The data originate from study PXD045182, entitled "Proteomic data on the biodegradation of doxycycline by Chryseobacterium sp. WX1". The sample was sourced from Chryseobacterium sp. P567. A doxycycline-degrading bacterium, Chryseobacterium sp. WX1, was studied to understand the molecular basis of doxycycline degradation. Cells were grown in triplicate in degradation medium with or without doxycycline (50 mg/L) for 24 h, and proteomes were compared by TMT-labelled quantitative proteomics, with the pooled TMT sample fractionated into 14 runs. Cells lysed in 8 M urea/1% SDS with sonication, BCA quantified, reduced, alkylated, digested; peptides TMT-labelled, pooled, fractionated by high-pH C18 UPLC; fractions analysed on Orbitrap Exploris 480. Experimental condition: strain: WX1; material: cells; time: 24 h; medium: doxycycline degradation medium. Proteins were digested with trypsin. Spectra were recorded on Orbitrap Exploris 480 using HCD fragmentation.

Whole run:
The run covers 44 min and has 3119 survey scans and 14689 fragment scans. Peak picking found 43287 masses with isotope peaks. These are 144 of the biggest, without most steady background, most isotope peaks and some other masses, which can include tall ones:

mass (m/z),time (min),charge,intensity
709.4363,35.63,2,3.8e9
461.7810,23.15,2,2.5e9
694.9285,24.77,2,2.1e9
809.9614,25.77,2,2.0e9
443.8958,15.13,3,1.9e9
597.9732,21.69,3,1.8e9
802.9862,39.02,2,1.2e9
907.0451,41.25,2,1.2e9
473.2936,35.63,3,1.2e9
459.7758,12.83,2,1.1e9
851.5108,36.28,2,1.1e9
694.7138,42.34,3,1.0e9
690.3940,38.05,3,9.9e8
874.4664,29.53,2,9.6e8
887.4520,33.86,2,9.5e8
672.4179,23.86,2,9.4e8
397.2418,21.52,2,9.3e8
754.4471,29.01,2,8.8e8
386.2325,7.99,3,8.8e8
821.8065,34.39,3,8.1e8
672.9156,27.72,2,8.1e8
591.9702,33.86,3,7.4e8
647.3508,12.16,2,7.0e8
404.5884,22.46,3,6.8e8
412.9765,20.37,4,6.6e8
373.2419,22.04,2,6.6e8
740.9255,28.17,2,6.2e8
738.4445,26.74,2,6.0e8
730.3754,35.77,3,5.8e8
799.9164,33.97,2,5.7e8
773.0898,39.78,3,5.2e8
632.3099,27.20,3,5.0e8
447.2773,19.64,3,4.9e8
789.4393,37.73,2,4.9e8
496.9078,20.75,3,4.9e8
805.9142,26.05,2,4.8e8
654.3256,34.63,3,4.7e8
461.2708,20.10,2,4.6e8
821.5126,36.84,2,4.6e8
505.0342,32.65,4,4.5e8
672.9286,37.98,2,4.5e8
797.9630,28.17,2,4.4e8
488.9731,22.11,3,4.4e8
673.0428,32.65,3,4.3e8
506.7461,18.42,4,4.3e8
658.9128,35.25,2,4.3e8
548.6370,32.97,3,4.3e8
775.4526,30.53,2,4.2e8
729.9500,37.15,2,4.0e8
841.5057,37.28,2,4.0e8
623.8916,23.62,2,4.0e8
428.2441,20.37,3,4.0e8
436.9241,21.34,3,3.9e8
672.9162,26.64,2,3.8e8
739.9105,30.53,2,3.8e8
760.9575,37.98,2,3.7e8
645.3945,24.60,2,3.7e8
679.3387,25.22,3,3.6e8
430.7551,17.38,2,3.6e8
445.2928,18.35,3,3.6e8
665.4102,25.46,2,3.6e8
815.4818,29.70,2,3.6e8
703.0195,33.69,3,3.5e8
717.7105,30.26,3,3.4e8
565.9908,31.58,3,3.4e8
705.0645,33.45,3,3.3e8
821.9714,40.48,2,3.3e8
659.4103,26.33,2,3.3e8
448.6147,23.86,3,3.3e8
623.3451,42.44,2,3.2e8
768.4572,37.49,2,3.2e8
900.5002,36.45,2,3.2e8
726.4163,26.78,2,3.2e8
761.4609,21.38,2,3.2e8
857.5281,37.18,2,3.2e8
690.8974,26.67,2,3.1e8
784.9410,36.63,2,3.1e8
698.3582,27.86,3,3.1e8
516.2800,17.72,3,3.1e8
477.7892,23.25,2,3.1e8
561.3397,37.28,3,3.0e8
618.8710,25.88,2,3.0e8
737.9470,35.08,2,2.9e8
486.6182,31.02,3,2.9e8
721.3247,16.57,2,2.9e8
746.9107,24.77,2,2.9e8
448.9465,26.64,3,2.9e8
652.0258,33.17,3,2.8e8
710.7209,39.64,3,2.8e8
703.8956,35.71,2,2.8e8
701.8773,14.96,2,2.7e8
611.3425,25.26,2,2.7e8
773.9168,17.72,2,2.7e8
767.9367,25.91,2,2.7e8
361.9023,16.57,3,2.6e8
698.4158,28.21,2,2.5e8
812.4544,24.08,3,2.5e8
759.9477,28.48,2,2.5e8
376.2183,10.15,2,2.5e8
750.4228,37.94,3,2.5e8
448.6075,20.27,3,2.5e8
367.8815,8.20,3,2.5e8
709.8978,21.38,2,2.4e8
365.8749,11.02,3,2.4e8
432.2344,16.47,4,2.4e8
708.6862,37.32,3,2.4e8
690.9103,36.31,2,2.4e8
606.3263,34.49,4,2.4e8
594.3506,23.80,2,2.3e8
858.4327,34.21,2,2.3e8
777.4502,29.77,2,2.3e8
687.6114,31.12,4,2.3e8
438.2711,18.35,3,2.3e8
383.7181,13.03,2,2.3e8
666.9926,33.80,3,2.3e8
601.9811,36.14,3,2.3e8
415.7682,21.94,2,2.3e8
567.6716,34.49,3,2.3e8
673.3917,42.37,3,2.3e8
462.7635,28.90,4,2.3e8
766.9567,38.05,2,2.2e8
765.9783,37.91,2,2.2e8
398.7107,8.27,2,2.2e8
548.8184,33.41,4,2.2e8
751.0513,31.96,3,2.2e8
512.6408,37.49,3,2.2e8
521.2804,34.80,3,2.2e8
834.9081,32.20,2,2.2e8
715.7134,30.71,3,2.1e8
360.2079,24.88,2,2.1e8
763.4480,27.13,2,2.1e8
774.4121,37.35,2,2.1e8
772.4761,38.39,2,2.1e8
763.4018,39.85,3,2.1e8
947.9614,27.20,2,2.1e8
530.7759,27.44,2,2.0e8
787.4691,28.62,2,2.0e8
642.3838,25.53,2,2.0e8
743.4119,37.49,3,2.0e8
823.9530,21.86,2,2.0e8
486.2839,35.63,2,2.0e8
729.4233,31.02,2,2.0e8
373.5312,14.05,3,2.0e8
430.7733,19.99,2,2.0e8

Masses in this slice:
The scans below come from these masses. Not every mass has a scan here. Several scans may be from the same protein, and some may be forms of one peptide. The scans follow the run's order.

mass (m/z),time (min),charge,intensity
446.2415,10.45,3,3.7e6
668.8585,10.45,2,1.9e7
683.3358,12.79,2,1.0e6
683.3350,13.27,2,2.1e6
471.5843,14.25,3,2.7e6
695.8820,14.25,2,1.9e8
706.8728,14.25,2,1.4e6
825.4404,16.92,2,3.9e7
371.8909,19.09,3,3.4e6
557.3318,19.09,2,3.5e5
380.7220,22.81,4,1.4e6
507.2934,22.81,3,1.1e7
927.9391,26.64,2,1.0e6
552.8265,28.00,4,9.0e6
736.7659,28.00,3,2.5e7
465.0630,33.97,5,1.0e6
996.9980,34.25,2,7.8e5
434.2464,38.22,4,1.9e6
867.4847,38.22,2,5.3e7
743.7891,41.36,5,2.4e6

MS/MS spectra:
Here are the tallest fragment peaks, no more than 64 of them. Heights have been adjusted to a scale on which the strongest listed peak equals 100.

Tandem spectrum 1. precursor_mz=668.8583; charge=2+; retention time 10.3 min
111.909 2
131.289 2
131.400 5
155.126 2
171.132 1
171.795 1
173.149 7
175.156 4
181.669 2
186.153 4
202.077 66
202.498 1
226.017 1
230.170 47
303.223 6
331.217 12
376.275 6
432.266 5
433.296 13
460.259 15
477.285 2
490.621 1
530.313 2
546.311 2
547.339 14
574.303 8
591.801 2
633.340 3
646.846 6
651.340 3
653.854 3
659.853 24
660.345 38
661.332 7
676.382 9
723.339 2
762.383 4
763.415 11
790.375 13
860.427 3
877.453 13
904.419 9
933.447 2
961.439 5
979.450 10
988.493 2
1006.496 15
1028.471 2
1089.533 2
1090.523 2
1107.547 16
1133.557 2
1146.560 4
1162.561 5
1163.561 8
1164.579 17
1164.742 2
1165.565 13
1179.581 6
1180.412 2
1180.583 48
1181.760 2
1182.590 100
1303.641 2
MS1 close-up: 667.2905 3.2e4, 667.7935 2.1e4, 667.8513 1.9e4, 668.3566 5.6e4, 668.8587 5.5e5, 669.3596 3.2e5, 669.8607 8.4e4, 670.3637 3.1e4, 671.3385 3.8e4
Best match: (+229.16)-TENSENGK(+229.16)
Certainty: near certain, 99%
Source protein: Dipeptidyl-peptidase (EU348_18435, A0A411DRR5, Chryseobacterium indologenes)
Ions assigned: 230.170 = tag ion; 303.223 = a1; 331.217 = b1; 376.275 = y1; 432.266 = a2; 433.296 = y2; 460.259 = b2; 530.313 = y3-NH3; 546.311 = a3; 547.339 = y3; 574.303 = b3; 633.340 = a4; 659.853 = parent-H2O 2+; 660.345 = parent-NH3 2+; 661.332 = b4; 676.382 = y4; 762.383 = a5; 763.415 = y5; 790.375 = b5; 860.427 = y6-NH3; 877.453 = y6; 904.419 = b6; 933.447 = a7; 961.439 = b7; 988.493 = y7-H2O; 1006.496 = y7

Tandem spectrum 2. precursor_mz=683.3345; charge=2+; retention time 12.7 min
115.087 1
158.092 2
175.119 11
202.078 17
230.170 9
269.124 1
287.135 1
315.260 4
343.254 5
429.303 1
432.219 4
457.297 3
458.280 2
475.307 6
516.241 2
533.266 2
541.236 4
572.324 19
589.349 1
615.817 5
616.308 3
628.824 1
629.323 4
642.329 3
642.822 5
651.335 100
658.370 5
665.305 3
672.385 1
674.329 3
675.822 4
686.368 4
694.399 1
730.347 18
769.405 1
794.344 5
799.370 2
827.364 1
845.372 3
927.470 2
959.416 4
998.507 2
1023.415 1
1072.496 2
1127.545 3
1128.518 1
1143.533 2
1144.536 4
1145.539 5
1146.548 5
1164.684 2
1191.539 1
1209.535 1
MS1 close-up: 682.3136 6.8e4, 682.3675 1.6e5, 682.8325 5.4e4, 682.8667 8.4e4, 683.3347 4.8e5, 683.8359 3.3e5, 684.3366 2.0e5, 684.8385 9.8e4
Best match: (+229.16)-LNN(+0.98)NM(+15.99)TGAER
Certainty: very likely, 90%
Other candidates: (+229.16)-LN(+0.98)NNM(+15.99)TGAER (long shot, 10%)
Source protein: Dipeptidyl-peptidase (EU348_18435, A0A411DRR5, Chryseobacterium indologenes)
Ions assigned for the leading candidate: 158.092 = y1-NH3; 175.119 = y1; 230.170 = tag ion; 287.135 = y2-NH3; 315.260 = a1; 343.254 = b1; 429.303 = a2; 432.219 = y4; 457.297 = b2; 516.241 = y5-NH3; 533.266 = y5; 572.324 = b3; 616.308 = y6-CH4SO; 651.335 = parent-CH4SO 2+; 658.370 = a4; 674.329 = parent-H2O 2+; 686.368 = b4; 730.347 = y7-CH4SO; 769.405 = b5-CH4SO; 794.344 = y7; 845.372 = y8-CH4SO; 927.470 = b7-CH4SO; 959.416 = y9-CH4SO; 998.507 = b8-CH4SO; 1023.415 = y9; 1127.545 = b9-CH4SO; 1191.539 = b9

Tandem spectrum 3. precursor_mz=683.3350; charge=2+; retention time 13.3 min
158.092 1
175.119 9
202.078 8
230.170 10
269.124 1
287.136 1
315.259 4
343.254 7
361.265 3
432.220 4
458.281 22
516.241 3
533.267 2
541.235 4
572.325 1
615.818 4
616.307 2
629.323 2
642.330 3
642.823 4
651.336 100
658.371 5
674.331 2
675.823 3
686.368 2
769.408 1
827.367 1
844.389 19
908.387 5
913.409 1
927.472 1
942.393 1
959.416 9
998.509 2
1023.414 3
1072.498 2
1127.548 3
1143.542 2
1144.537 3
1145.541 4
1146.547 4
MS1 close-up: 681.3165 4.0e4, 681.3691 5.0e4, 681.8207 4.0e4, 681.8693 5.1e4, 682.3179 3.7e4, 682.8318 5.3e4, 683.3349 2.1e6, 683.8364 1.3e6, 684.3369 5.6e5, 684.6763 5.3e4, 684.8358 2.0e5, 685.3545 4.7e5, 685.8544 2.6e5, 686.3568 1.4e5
The same precursor as scan 2. A modification may sit on another residue here, which would move the fragments between the two sites. Recurring here: scan 2's b1, b3, b4, y1, y4, y5 and y9.
Best match: (+229.16)-LN(+0.98)NNM(+15.99)TGAER
Certainty: near certain, 99%
Source protein: Dipeptidyl-peptidase (EU348_18435, A0A411DRR5, Chryseobacterium indologenes)
Ions assigned: 158.092 = y1-NH3; 175.119 = y1; 230.170 = tag ion; 287.136 = y2-NH3; 315.259 = a1; 343.254 = b1; 432.220 = y4; 458.281 = b2; 516.241 = y5-NH3; 533.267 = y5; 572.325 = b3; 616.307 = y6-CH4SO; 651.336 = parent-CH4SO 2+; 658.371 = a4; 674.331 = parent-H2O 2+; 686.368 = b4; 769.408 = b5-CH4SO; 844.389 = y8-CH4SO; 908.387 = y8; 927.472 = b7-CH4SO; 959.416 = y9-CH4SO; 998.509 = b8-CH4SO; 1023.414 = y9; 1127.548 = b9-CH4SO

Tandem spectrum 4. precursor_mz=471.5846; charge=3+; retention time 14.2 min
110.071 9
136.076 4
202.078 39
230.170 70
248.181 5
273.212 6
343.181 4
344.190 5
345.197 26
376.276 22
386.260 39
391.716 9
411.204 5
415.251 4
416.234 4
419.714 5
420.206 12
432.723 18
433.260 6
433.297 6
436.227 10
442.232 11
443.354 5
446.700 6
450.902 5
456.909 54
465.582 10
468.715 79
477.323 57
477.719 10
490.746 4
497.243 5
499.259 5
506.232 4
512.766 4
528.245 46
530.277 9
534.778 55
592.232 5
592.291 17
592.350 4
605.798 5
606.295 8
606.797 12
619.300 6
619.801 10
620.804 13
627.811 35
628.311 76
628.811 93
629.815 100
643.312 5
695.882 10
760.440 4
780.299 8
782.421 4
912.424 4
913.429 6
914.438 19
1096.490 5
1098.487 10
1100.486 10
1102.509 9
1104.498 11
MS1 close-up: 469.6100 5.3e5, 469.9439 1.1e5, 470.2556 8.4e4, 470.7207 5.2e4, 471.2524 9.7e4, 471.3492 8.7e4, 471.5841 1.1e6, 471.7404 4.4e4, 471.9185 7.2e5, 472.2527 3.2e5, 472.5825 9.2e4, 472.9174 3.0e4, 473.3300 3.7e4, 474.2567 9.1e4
Best match: (+229.16)-DANTPADTK(+229.16) plus a sodium ion in place of a proton (+21.982 Da), site not determined
Certainty: very likely, 90%
Source protein: Dipeptidyl-peptidase (EU348_18435, A0A411DRR5, Chryseobacterium indologenes)
Ions assigned: 230.170 = tag ion; 345.197 = b1; 376.276 = y1; 391.716 = y5 2+; 416.234 = b2; 465.582 = parent-H2O 3+; 477.323 = y2; 490.746 = y7-NH3 2+; 499.259 = y7 2+; 530.277 = b3; 534.778 = y8 2+; 782.421 = y5

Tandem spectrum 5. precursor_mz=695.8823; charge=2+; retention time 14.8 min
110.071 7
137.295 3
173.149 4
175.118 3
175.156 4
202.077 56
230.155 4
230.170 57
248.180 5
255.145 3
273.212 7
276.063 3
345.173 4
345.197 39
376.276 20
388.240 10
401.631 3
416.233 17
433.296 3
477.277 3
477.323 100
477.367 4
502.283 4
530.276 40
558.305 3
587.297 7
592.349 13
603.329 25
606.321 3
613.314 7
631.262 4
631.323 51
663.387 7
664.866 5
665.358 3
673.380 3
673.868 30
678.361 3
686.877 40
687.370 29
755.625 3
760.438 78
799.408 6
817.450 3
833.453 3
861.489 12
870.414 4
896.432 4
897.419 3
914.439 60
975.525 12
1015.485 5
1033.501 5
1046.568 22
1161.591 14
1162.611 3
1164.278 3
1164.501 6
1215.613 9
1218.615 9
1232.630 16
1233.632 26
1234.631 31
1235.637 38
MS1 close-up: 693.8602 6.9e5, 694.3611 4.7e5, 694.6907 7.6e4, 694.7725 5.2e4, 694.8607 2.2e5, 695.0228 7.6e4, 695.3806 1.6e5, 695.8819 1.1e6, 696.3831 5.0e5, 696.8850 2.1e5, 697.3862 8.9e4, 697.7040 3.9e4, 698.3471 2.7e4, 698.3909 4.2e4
Compared with scan 4, this peptide measures about 21.98 Da lighter. The peaks in common include that scan's b1, b2, b3, y1 and y2. Moved by the same mass: scan 4's y5 to 760.438.
Best match: (+229.16)-DANTPADTK(+229.16)
Certainty: near certain, 98%
Source protein: Dipeptidyl-peptidase (EU348_18435, A0A411DRR5, Chryseobacterium indologenes)
Ions assigned: 230.170 = tag ion; 345.197 = b1; 376.276 = y1; 388.240 = a2; 416.233 = b2; 477.323 = y2; 502.283 = a3; 530.276 = b3; 592.349 = y3; 603.329 = a4; 613.314 = b4-H2O; 631.323 = b4; 663.387 = y4; 686.877 = parent-H2O 2+; 687.370 = parent-NH3 2+; 760.438 = y5; 799.408 = b6; 861.489 = y6; 896.432 = b7-H2O; 897.419 = b7-NH3; 914.439 = b7; 975.525 = y7; 1015.485 = b8; 1046.568 = y8

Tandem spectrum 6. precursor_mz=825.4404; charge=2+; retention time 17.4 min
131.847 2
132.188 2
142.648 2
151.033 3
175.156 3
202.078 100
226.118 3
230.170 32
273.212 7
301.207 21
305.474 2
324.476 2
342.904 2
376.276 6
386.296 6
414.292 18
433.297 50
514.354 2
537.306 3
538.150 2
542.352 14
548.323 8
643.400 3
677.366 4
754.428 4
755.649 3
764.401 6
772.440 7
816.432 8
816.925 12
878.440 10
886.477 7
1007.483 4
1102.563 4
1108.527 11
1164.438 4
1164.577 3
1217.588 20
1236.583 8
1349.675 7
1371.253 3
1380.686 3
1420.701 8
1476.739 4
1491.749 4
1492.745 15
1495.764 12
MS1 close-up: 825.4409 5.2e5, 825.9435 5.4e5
Compared with scan 1, this peptide measures about 313.16 Da heavier. Recurring here: that scan's y1 and y2. Shifted by that mass: scan 1's b6 to 1217.588 (b9 here).
Best match: (+229.16)-AIQTENSEN(+0.98)GK(+229.16)
Certainty: near certain, 99%
Source protein: Dipeptidyl-peptidase (EU348_18435, A0A411DRR5, Chryseobacterium indologenes)
Ions assigned: 230.170 = tag ion; 273.212 = a1; 301.207 = b1; 376.276 = y1; 386.296 = a2; 414.292 = b2; 433.297 = y2; 514.354 = a3; 542.352 = b3; 548.323 = y3; 643.400 = b4; 677.366 = y4; 754.428 = b5-H2O; 764.401 = y5; 772.440 = b5; 816.432 = parent-H2O 2+; 816.925 = parent-NH3 2+; 878.440 = y6; 886.477 = b6; 1007.483 = y7; 1102.563 = b8; 1108.527 = y8; 1217.588 = b9; 1236.583 = y9; 1349.675 = y10

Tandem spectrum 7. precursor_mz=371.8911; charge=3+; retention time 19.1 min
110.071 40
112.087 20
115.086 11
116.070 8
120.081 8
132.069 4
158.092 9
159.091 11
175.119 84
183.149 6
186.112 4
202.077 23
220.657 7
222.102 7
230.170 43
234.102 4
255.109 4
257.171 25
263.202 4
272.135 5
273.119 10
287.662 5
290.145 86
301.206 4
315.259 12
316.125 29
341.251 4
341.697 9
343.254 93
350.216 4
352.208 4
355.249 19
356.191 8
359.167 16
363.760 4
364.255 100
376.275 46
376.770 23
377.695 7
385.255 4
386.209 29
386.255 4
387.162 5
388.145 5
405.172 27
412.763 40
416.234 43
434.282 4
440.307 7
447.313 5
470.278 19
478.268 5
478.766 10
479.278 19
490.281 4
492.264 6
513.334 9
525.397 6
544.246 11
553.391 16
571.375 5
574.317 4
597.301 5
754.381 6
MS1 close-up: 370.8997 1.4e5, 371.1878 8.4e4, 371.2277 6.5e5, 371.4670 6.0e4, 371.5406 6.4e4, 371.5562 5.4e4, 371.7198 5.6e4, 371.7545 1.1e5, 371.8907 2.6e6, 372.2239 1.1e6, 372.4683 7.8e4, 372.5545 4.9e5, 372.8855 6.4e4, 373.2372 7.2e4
Best match: (+229.16)-LPIRDDR
Certainty: near certain, 99%
Source protein: Dipeptidyl-peptidase (EU348_18435, A0A411DRR5, Chryseobacterium indologenes) (or a close relative)
Ions assigned: 112.087 = imm(R-NH3); 158.092 = y1-NH3; 175.119 = y1; 230.170 = tag ion; 272.135 = y2-H2O; 273.119 = y2-NH3; 290.145 = y2; 315.259 = a1; 343.254 = b1; 355.249 = b4 2+; 377.695 = y6-NH3 2+; 386.209 = y6 2+; 387.162 = y3-H2O; 388.145 = y3-NH3; 405.172 = y3; 412.763 = b5 2+; 440.307 = b2; 470.278 = b6 2+; 525.397 = a3; 544.246 = y4-NH3; 553.391 = b3; 597.301 = internal PIRDD; 754.381 = y6-NH3

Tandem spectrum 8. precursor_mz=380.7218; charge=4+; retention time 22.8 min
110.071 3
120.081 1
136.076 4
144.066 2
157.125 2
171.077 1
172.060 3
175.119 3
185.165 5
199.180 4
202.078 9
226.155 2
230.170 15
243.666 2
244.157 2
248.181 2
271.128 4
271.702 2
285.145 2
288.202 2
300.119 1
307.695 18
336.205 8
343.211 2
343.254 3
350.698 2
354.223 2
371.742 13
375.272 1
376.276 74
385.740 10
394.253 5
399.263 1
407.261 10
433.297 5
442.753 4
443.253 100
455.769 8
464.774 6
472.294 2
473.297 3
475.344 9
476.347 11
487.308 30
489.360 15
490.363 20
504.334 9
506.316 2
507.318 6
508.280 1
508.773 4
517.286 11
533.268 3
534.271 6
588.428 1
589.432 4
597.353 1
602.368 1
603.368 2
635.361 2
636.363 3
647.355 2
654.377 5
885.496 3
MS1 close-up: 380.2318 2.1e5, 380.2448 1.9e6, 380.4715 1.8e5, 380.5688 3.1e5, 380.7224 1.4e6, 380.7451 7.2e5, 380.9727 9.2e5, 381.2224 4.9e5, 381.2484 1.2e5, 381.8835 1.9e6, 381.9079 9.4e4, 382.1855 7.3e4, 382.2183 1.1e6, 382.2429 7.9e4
Best match: (+229.16)-RLN(+0.98)GVDMQK(+229.16)
Certainty: very likely, 95%
Source protein: Dipeptidyl-peptidase (EU348_18435, A0A411DRR5, Chryseobacterium indologenes)
Ions assigned: 230.170 = tag ion; 244.157 = y2-NH3 2+; 307.695 = b3 2+; 336.205 = b4 2+; 376.276 = y1; 385.740 = b5 2+; 443.253 = b6 2+; 487.308 = y2-NH3; 504.334 = y2; 508.773 = b7 2+; 597.353 = b3-NH3; 654.377 = b4-NH3; 885.496 = b6

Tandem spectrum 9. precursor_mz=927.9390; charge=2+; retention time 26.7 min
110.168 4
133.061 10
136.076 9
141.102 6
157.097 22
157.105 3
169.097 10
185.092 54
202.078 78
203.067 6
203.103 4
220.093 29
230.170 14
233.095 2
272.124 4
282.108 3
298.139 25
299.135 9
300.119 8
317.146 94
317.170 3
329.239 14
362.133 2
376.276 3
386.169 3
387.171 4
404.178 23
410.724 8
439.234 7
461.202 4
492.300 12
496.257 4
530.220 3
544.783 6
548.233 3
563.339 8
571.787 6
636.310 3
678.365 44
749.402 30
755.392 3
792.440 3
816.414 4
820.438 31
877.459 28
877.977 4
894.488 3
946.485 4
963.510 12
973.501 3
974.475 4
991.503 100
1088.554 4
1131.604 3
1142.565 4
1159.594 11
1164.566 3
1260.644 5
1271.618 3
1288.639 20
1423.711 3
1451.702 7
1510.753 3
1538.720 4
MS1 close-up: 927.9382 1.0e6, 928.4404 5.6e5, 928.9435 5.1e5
Best match: (+229.16)-VYADAAGNPAEYSPSN
Certainty: near certain, 99%
Source protein: Dipeptidyl-peptidase (EU348_18435, A0A411DRR5, Chryseobacterium indologenes)
Ions assigned: 133.061 = y1; 136.076 = imm(Y); 141.102 = internal PA-CO; 157.097 = internal SP-CO; 169.097 = internal PA; 185.092 = internal SP; 203.067 = y2-NH3; 220.093 = y2; 230.170 = tag ion; 272.124 = internal SPS; 298.139 = internal PAE; 299.135 = y3-H2O; 300.119 = y3-NH3; 317.146 = y3; 329.239 = b1; 386.169 = y4-H2O; 404.178 = y4; 461.202 = internal PAEY; 492.300 = b2; 548.233 = internal PAEYS; 563.339 = b3; 678.365 = b4; 749.402 = b5; 792.440 = a6; 820.438 = b6; 877.459 = b7; 963.510 = a8; 973.501 = b8-H2O; 974.475 = b8-NH3; 991.503 = b8; 1088.554 = b9; 1131.604 = a10; 1142.565 = b10-NH3; 1159.594 = b10; 1260.644 = a11; 1271.618 = b11-NH3; 1288.639 = b11; 1423.711 = a12; 1451.702 = b12; 1538.720 = b13

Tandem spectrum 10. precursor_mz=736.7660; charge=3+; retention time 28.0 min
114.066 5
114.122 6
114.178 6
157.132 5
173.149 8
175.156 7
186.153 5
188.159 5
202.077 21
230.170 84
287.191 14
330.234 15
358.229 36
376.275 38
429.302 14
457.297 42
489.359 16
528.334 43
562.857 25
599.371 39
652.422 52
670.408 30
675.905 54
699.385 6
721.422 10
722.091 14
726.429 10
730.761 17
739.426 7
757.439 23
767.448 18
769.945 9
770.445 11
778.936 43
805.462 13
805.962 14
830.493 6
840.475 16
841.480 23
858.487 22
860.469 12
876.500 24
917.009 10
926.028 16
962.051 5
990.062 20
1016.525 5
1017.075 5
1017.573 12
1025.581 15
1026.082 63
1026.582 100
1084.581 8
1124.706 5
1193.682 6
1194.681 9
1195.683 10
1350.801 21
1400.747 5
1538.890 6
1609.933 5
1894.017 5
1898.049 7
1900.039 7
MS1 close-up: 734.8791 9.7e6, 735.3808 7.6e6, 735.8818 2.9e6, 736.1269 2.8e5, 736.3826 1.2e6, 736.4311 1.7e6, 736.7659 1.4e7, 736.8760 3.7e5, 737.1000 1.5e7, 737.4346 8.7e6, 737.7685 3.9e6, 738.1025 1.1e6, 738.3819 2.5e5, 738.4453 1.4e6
Best match: (+229.16)-GAVAAASTPEK(+229.16)DYLK(+229.16)
Certainty: near certain, 99%
Source protein: Dipeptidyl-peptidase (EU348_18435, A0A411DRR5, Chryseobacterium indologenes)
Ions assigned: 230.170 = tag ion; 287.191 = b1; 330.234 = a2; 358.229 = b2; 376.275 = y1; 429.302 = a3; 457.297 = b3; 489.359 = y2; 528.334 = b4; 562.857 = y5 2+; 599.371 = b5; 652.422 = y3; 670.408 = b6; 675.905 = y7 2+; 699.385 = internal PEK(+229.16)D; 721.422 = b11 2+; 726.429 = y8 2+; 730.761 = parent-H2O 3+; 739.426 = b7-H2O; 757.439 = b7; 767.448 = y4; 769.945 = y9 2+; 770.445 = y9 2+ M+1; 778.936 = b12 2+; 805.462 = y10 2+; 805.962 = y10 2+ M+1; 830.493 = a8; 840.475 = b8-H2O; 858.487 = b8; 860.469 = b13 2+; 876.500 = y12 2+; 917.009 = b14 2+; 926.028 = y13 2+; 1084.581 = b10; 1124.706 = y5; 1350.801 = y7; 1538.890 = y9

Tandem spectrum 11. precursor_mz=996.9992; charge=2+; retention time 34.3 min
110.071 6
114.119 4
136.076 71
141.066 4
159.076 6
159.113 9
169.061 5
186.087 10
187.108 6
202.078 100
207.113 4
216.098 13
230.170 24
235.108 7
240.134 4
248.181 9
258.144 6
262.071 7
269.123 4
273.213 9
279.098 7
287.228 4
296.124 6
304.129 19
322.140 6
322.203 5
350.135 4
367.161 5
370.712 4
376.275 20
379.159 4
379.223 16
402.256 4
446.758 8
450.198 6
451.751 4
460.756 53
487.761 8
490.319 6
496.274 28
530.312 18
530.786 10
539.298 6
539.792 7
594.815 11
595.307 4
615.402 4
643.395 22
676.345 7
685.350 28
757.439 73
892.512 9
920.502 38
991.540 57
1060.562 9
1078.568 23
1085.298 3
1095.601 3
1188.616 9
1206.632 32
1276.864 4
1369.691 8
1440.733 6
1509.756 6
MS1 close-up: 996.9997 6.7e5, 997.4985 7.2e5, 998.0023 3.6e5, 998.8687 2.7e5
Best match: (+229.16)-ATQLNYASQYASVANY
Certainty: near certain, 99%
Source protein: Dipeptidyl-peptidase (EU348_18435, A0A411DRR5, Chryseobacterium indologenes)
Ions assigned: 136.076 = imm(Y); 141.066 = internal AS-H2O; 159.076 = internal AS; 159.113 = internal SV-CO; 186.087 = internal AN; 187.108 = internal SV; 207.113 = internal YA-CO; 216.098 = internal SQ; 230.170 = tag ion; 235.108 = internal YA; 240.134 = internal ASV-H2O; 258.144 = internal ASV; 273.213 = a1; 279.098 = y2-NH3; 296.124 = y2; 304.129 = internal YAS-H2O; 322.140 = internal YAS; 350.135 = y3-NH3; 367.161 = y3; 379.159 = internal SQY; 402.256 = b2; 450.198 = internal YASQ; 530.312 = b3; 615.402 = a4; 643.395 = b4; 757.439 = b5; 892.512 = a6; 920.502 = b6; 991.540 = b7; 1060.562 = b8-H2O; 1078.568 = b8; 1188.616 = b9-H2O; 1206.632 = b9; 1369.691 = b10; 1440.733 = b11; 1509.756 = b12-H2O

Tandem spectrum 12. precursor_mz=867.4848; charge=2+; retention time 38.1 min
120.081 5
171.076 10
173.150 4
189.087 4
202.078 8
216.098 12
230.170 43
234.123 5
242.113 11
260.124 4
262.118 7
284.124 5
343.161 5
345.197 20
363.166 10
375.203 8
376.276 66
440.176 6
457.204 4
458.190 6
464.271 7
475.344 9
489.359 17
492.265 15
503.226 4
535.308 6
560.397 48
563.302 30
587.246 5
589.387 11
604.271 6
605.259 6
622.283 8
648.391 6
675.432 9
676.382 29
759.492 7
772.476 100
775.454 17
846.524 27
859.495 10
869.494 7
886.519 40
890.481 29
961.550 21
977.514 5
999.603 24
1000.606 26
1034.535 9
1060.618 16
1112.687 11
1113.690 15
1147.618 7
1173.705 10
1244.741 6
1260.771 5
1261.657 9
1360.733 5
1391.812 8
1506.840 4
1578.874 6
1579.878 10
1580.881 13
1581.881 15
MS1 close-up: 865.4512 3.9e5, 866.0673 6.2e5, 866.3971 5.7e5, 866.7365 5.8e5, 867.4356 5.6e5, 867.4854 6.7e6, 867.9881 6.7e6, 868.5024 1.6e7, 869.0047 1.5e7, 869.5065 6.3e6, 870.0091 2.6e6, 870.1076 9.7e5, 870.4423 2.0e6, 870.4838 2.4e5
Best match: TSATNFLLNPDALK(+229.16)
Certainty: near certain, 99%
Source protein: Dipeptidyl-peptidase (EU348_18435, A0A411DRR5, Chryseobacterium indologenes)
Ions assigned: 120.081 = imm(F); 171.076 = b2-H2O; 189.087 = b2; 216.098 = internal TN; 230.170 = tag ion; 234.123 = internal NF-CO; 242.113 = b3-H2O; 260.124 = b3; 262.118 = internal NF; 284.124 = internal PDA; 343.161 = b4-H2O; 363.166 = internal TNF; 375.203 = internal NFL; 376.276 = y1; 457.204 = b5-H2O; 458.190 = b5-NH3; 489.359 = y2; 560.397 = y3; 604.271 = b6-H2O; 605.259 = b6-NH3; 622.283 = b6; 772.476 = y5; 869.494 = y6-NH3; 886.519 = y6; 999.603 = y7; 1000.606 = y7 M+1; 1112.687 = y8

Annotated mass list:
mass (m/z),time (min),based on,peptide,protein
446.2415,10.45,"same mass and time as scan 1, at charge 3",(+229.16)-TENSENGK(+229.16),Dipeptidyl-peptidase (A0A411DRR5)
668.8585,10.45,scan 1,(+229.16)-TENSENGK(+229.16),Dipeptidyl-peptidase (A0A411DRR5)
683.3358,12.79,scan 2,(+229.16)-LNN(+0.98)NM(+15.99)TGAER (site uncertain),Dipeptidyl-peptidase (A0A411DRR5)
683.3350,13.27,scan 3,(+229.16)-LN(+0.98)NNM(+15.99)TGAER,Dipeptidyl-peptidase (A0A411DRR5)
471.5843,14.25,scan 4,(+229.16)-DANTPADTK(+229.16) + a sodium ion in place of a proton (+21.982 Da) (site open),Dipeptidyl-peptidase (A0A411DRR5)
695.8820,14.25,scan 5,(+229.16)-DANTPADTK(+229.16),Dipeptidyl-peptidase (A0A411DRR5)
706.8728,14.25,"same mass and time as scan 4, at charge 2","(+229.16)-DANTPADTK(+229.16) plus a sodium ion in place of a proton (+21.982 Da), site not determined",Dipeptidyl-peptidase (A0A411DRR5)
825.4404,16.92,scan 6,(+229.16)-AIQTENSEN(+0.98)GK(+229.16),Dipeptidyl-peptidase (A0A411DRR5)
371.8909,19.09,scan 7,(+229.16)-LPIRDDR,Dipeptidyl-peptidase (A0A411DRR5) (or a close relative)
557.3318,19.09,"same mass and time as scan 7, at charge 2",(+229.16)-LPIRDDR,Dipeptidyl-peptidase (A0A411DRR5) (or a close relative)
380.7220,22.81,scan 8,(+229.16)-RLN(+0.98)GVDMQK(+229.16),Dipeptidyl-peptidase (A0A411DRR5)
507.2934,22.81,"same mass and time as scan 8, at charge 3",(+229.16)-RLN(+0.98)GVDMQK(+229.16),Dipeptidyl-peptidase (A0A411DRR5)
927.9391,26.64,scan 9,(+229.16)-VYADAAGNPAEYSPSN,Dipeptidyl-peptidase (A0A411DRR5)
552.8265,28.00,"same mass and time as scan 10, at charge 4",(+229.16)-GAVAAASTPEK(+229.16)DYLK(+229.16),Dipeptidyl-peptidase (A0A411DRR5)
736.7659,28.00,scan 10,(+229.16)-GAVAAASTPEK(+229.16)DYLK(+229.16),Dipeptidyl-peptidase (A0A411DRR5)
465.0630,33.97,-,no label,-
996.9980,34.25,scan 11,(+229.16)-ATQLNYASQYASVANY,Dipeptidyl-peptidase (A0A411DRR5)
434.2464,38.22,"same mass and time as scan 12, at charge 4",TSATNFLLNPDALK(+229.16),Dipeptidyl-peptidase (A0A411DRR5)
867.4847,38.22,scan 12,TSATNFLLNPDALK(+229.16),Dipeptidyl-peptidase (A0A411DRR5)
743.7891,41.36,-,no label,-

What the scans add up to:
- Scans 1, 2, 3, 4, 5, 6, 7, 8, 9, 10, 11 and 12: 10 peptides of Dipeptidyl-peptidase (EU348_18435, A0A411DRR5, Chryseobacterium indologenes). These scans cover residues 31-39, 88-102, 138-147, 157-167, 226-241, 312-327, 490-503, 572-578 and 711-719 of its 734 residues. 1 of the peptides could also come from a close relative.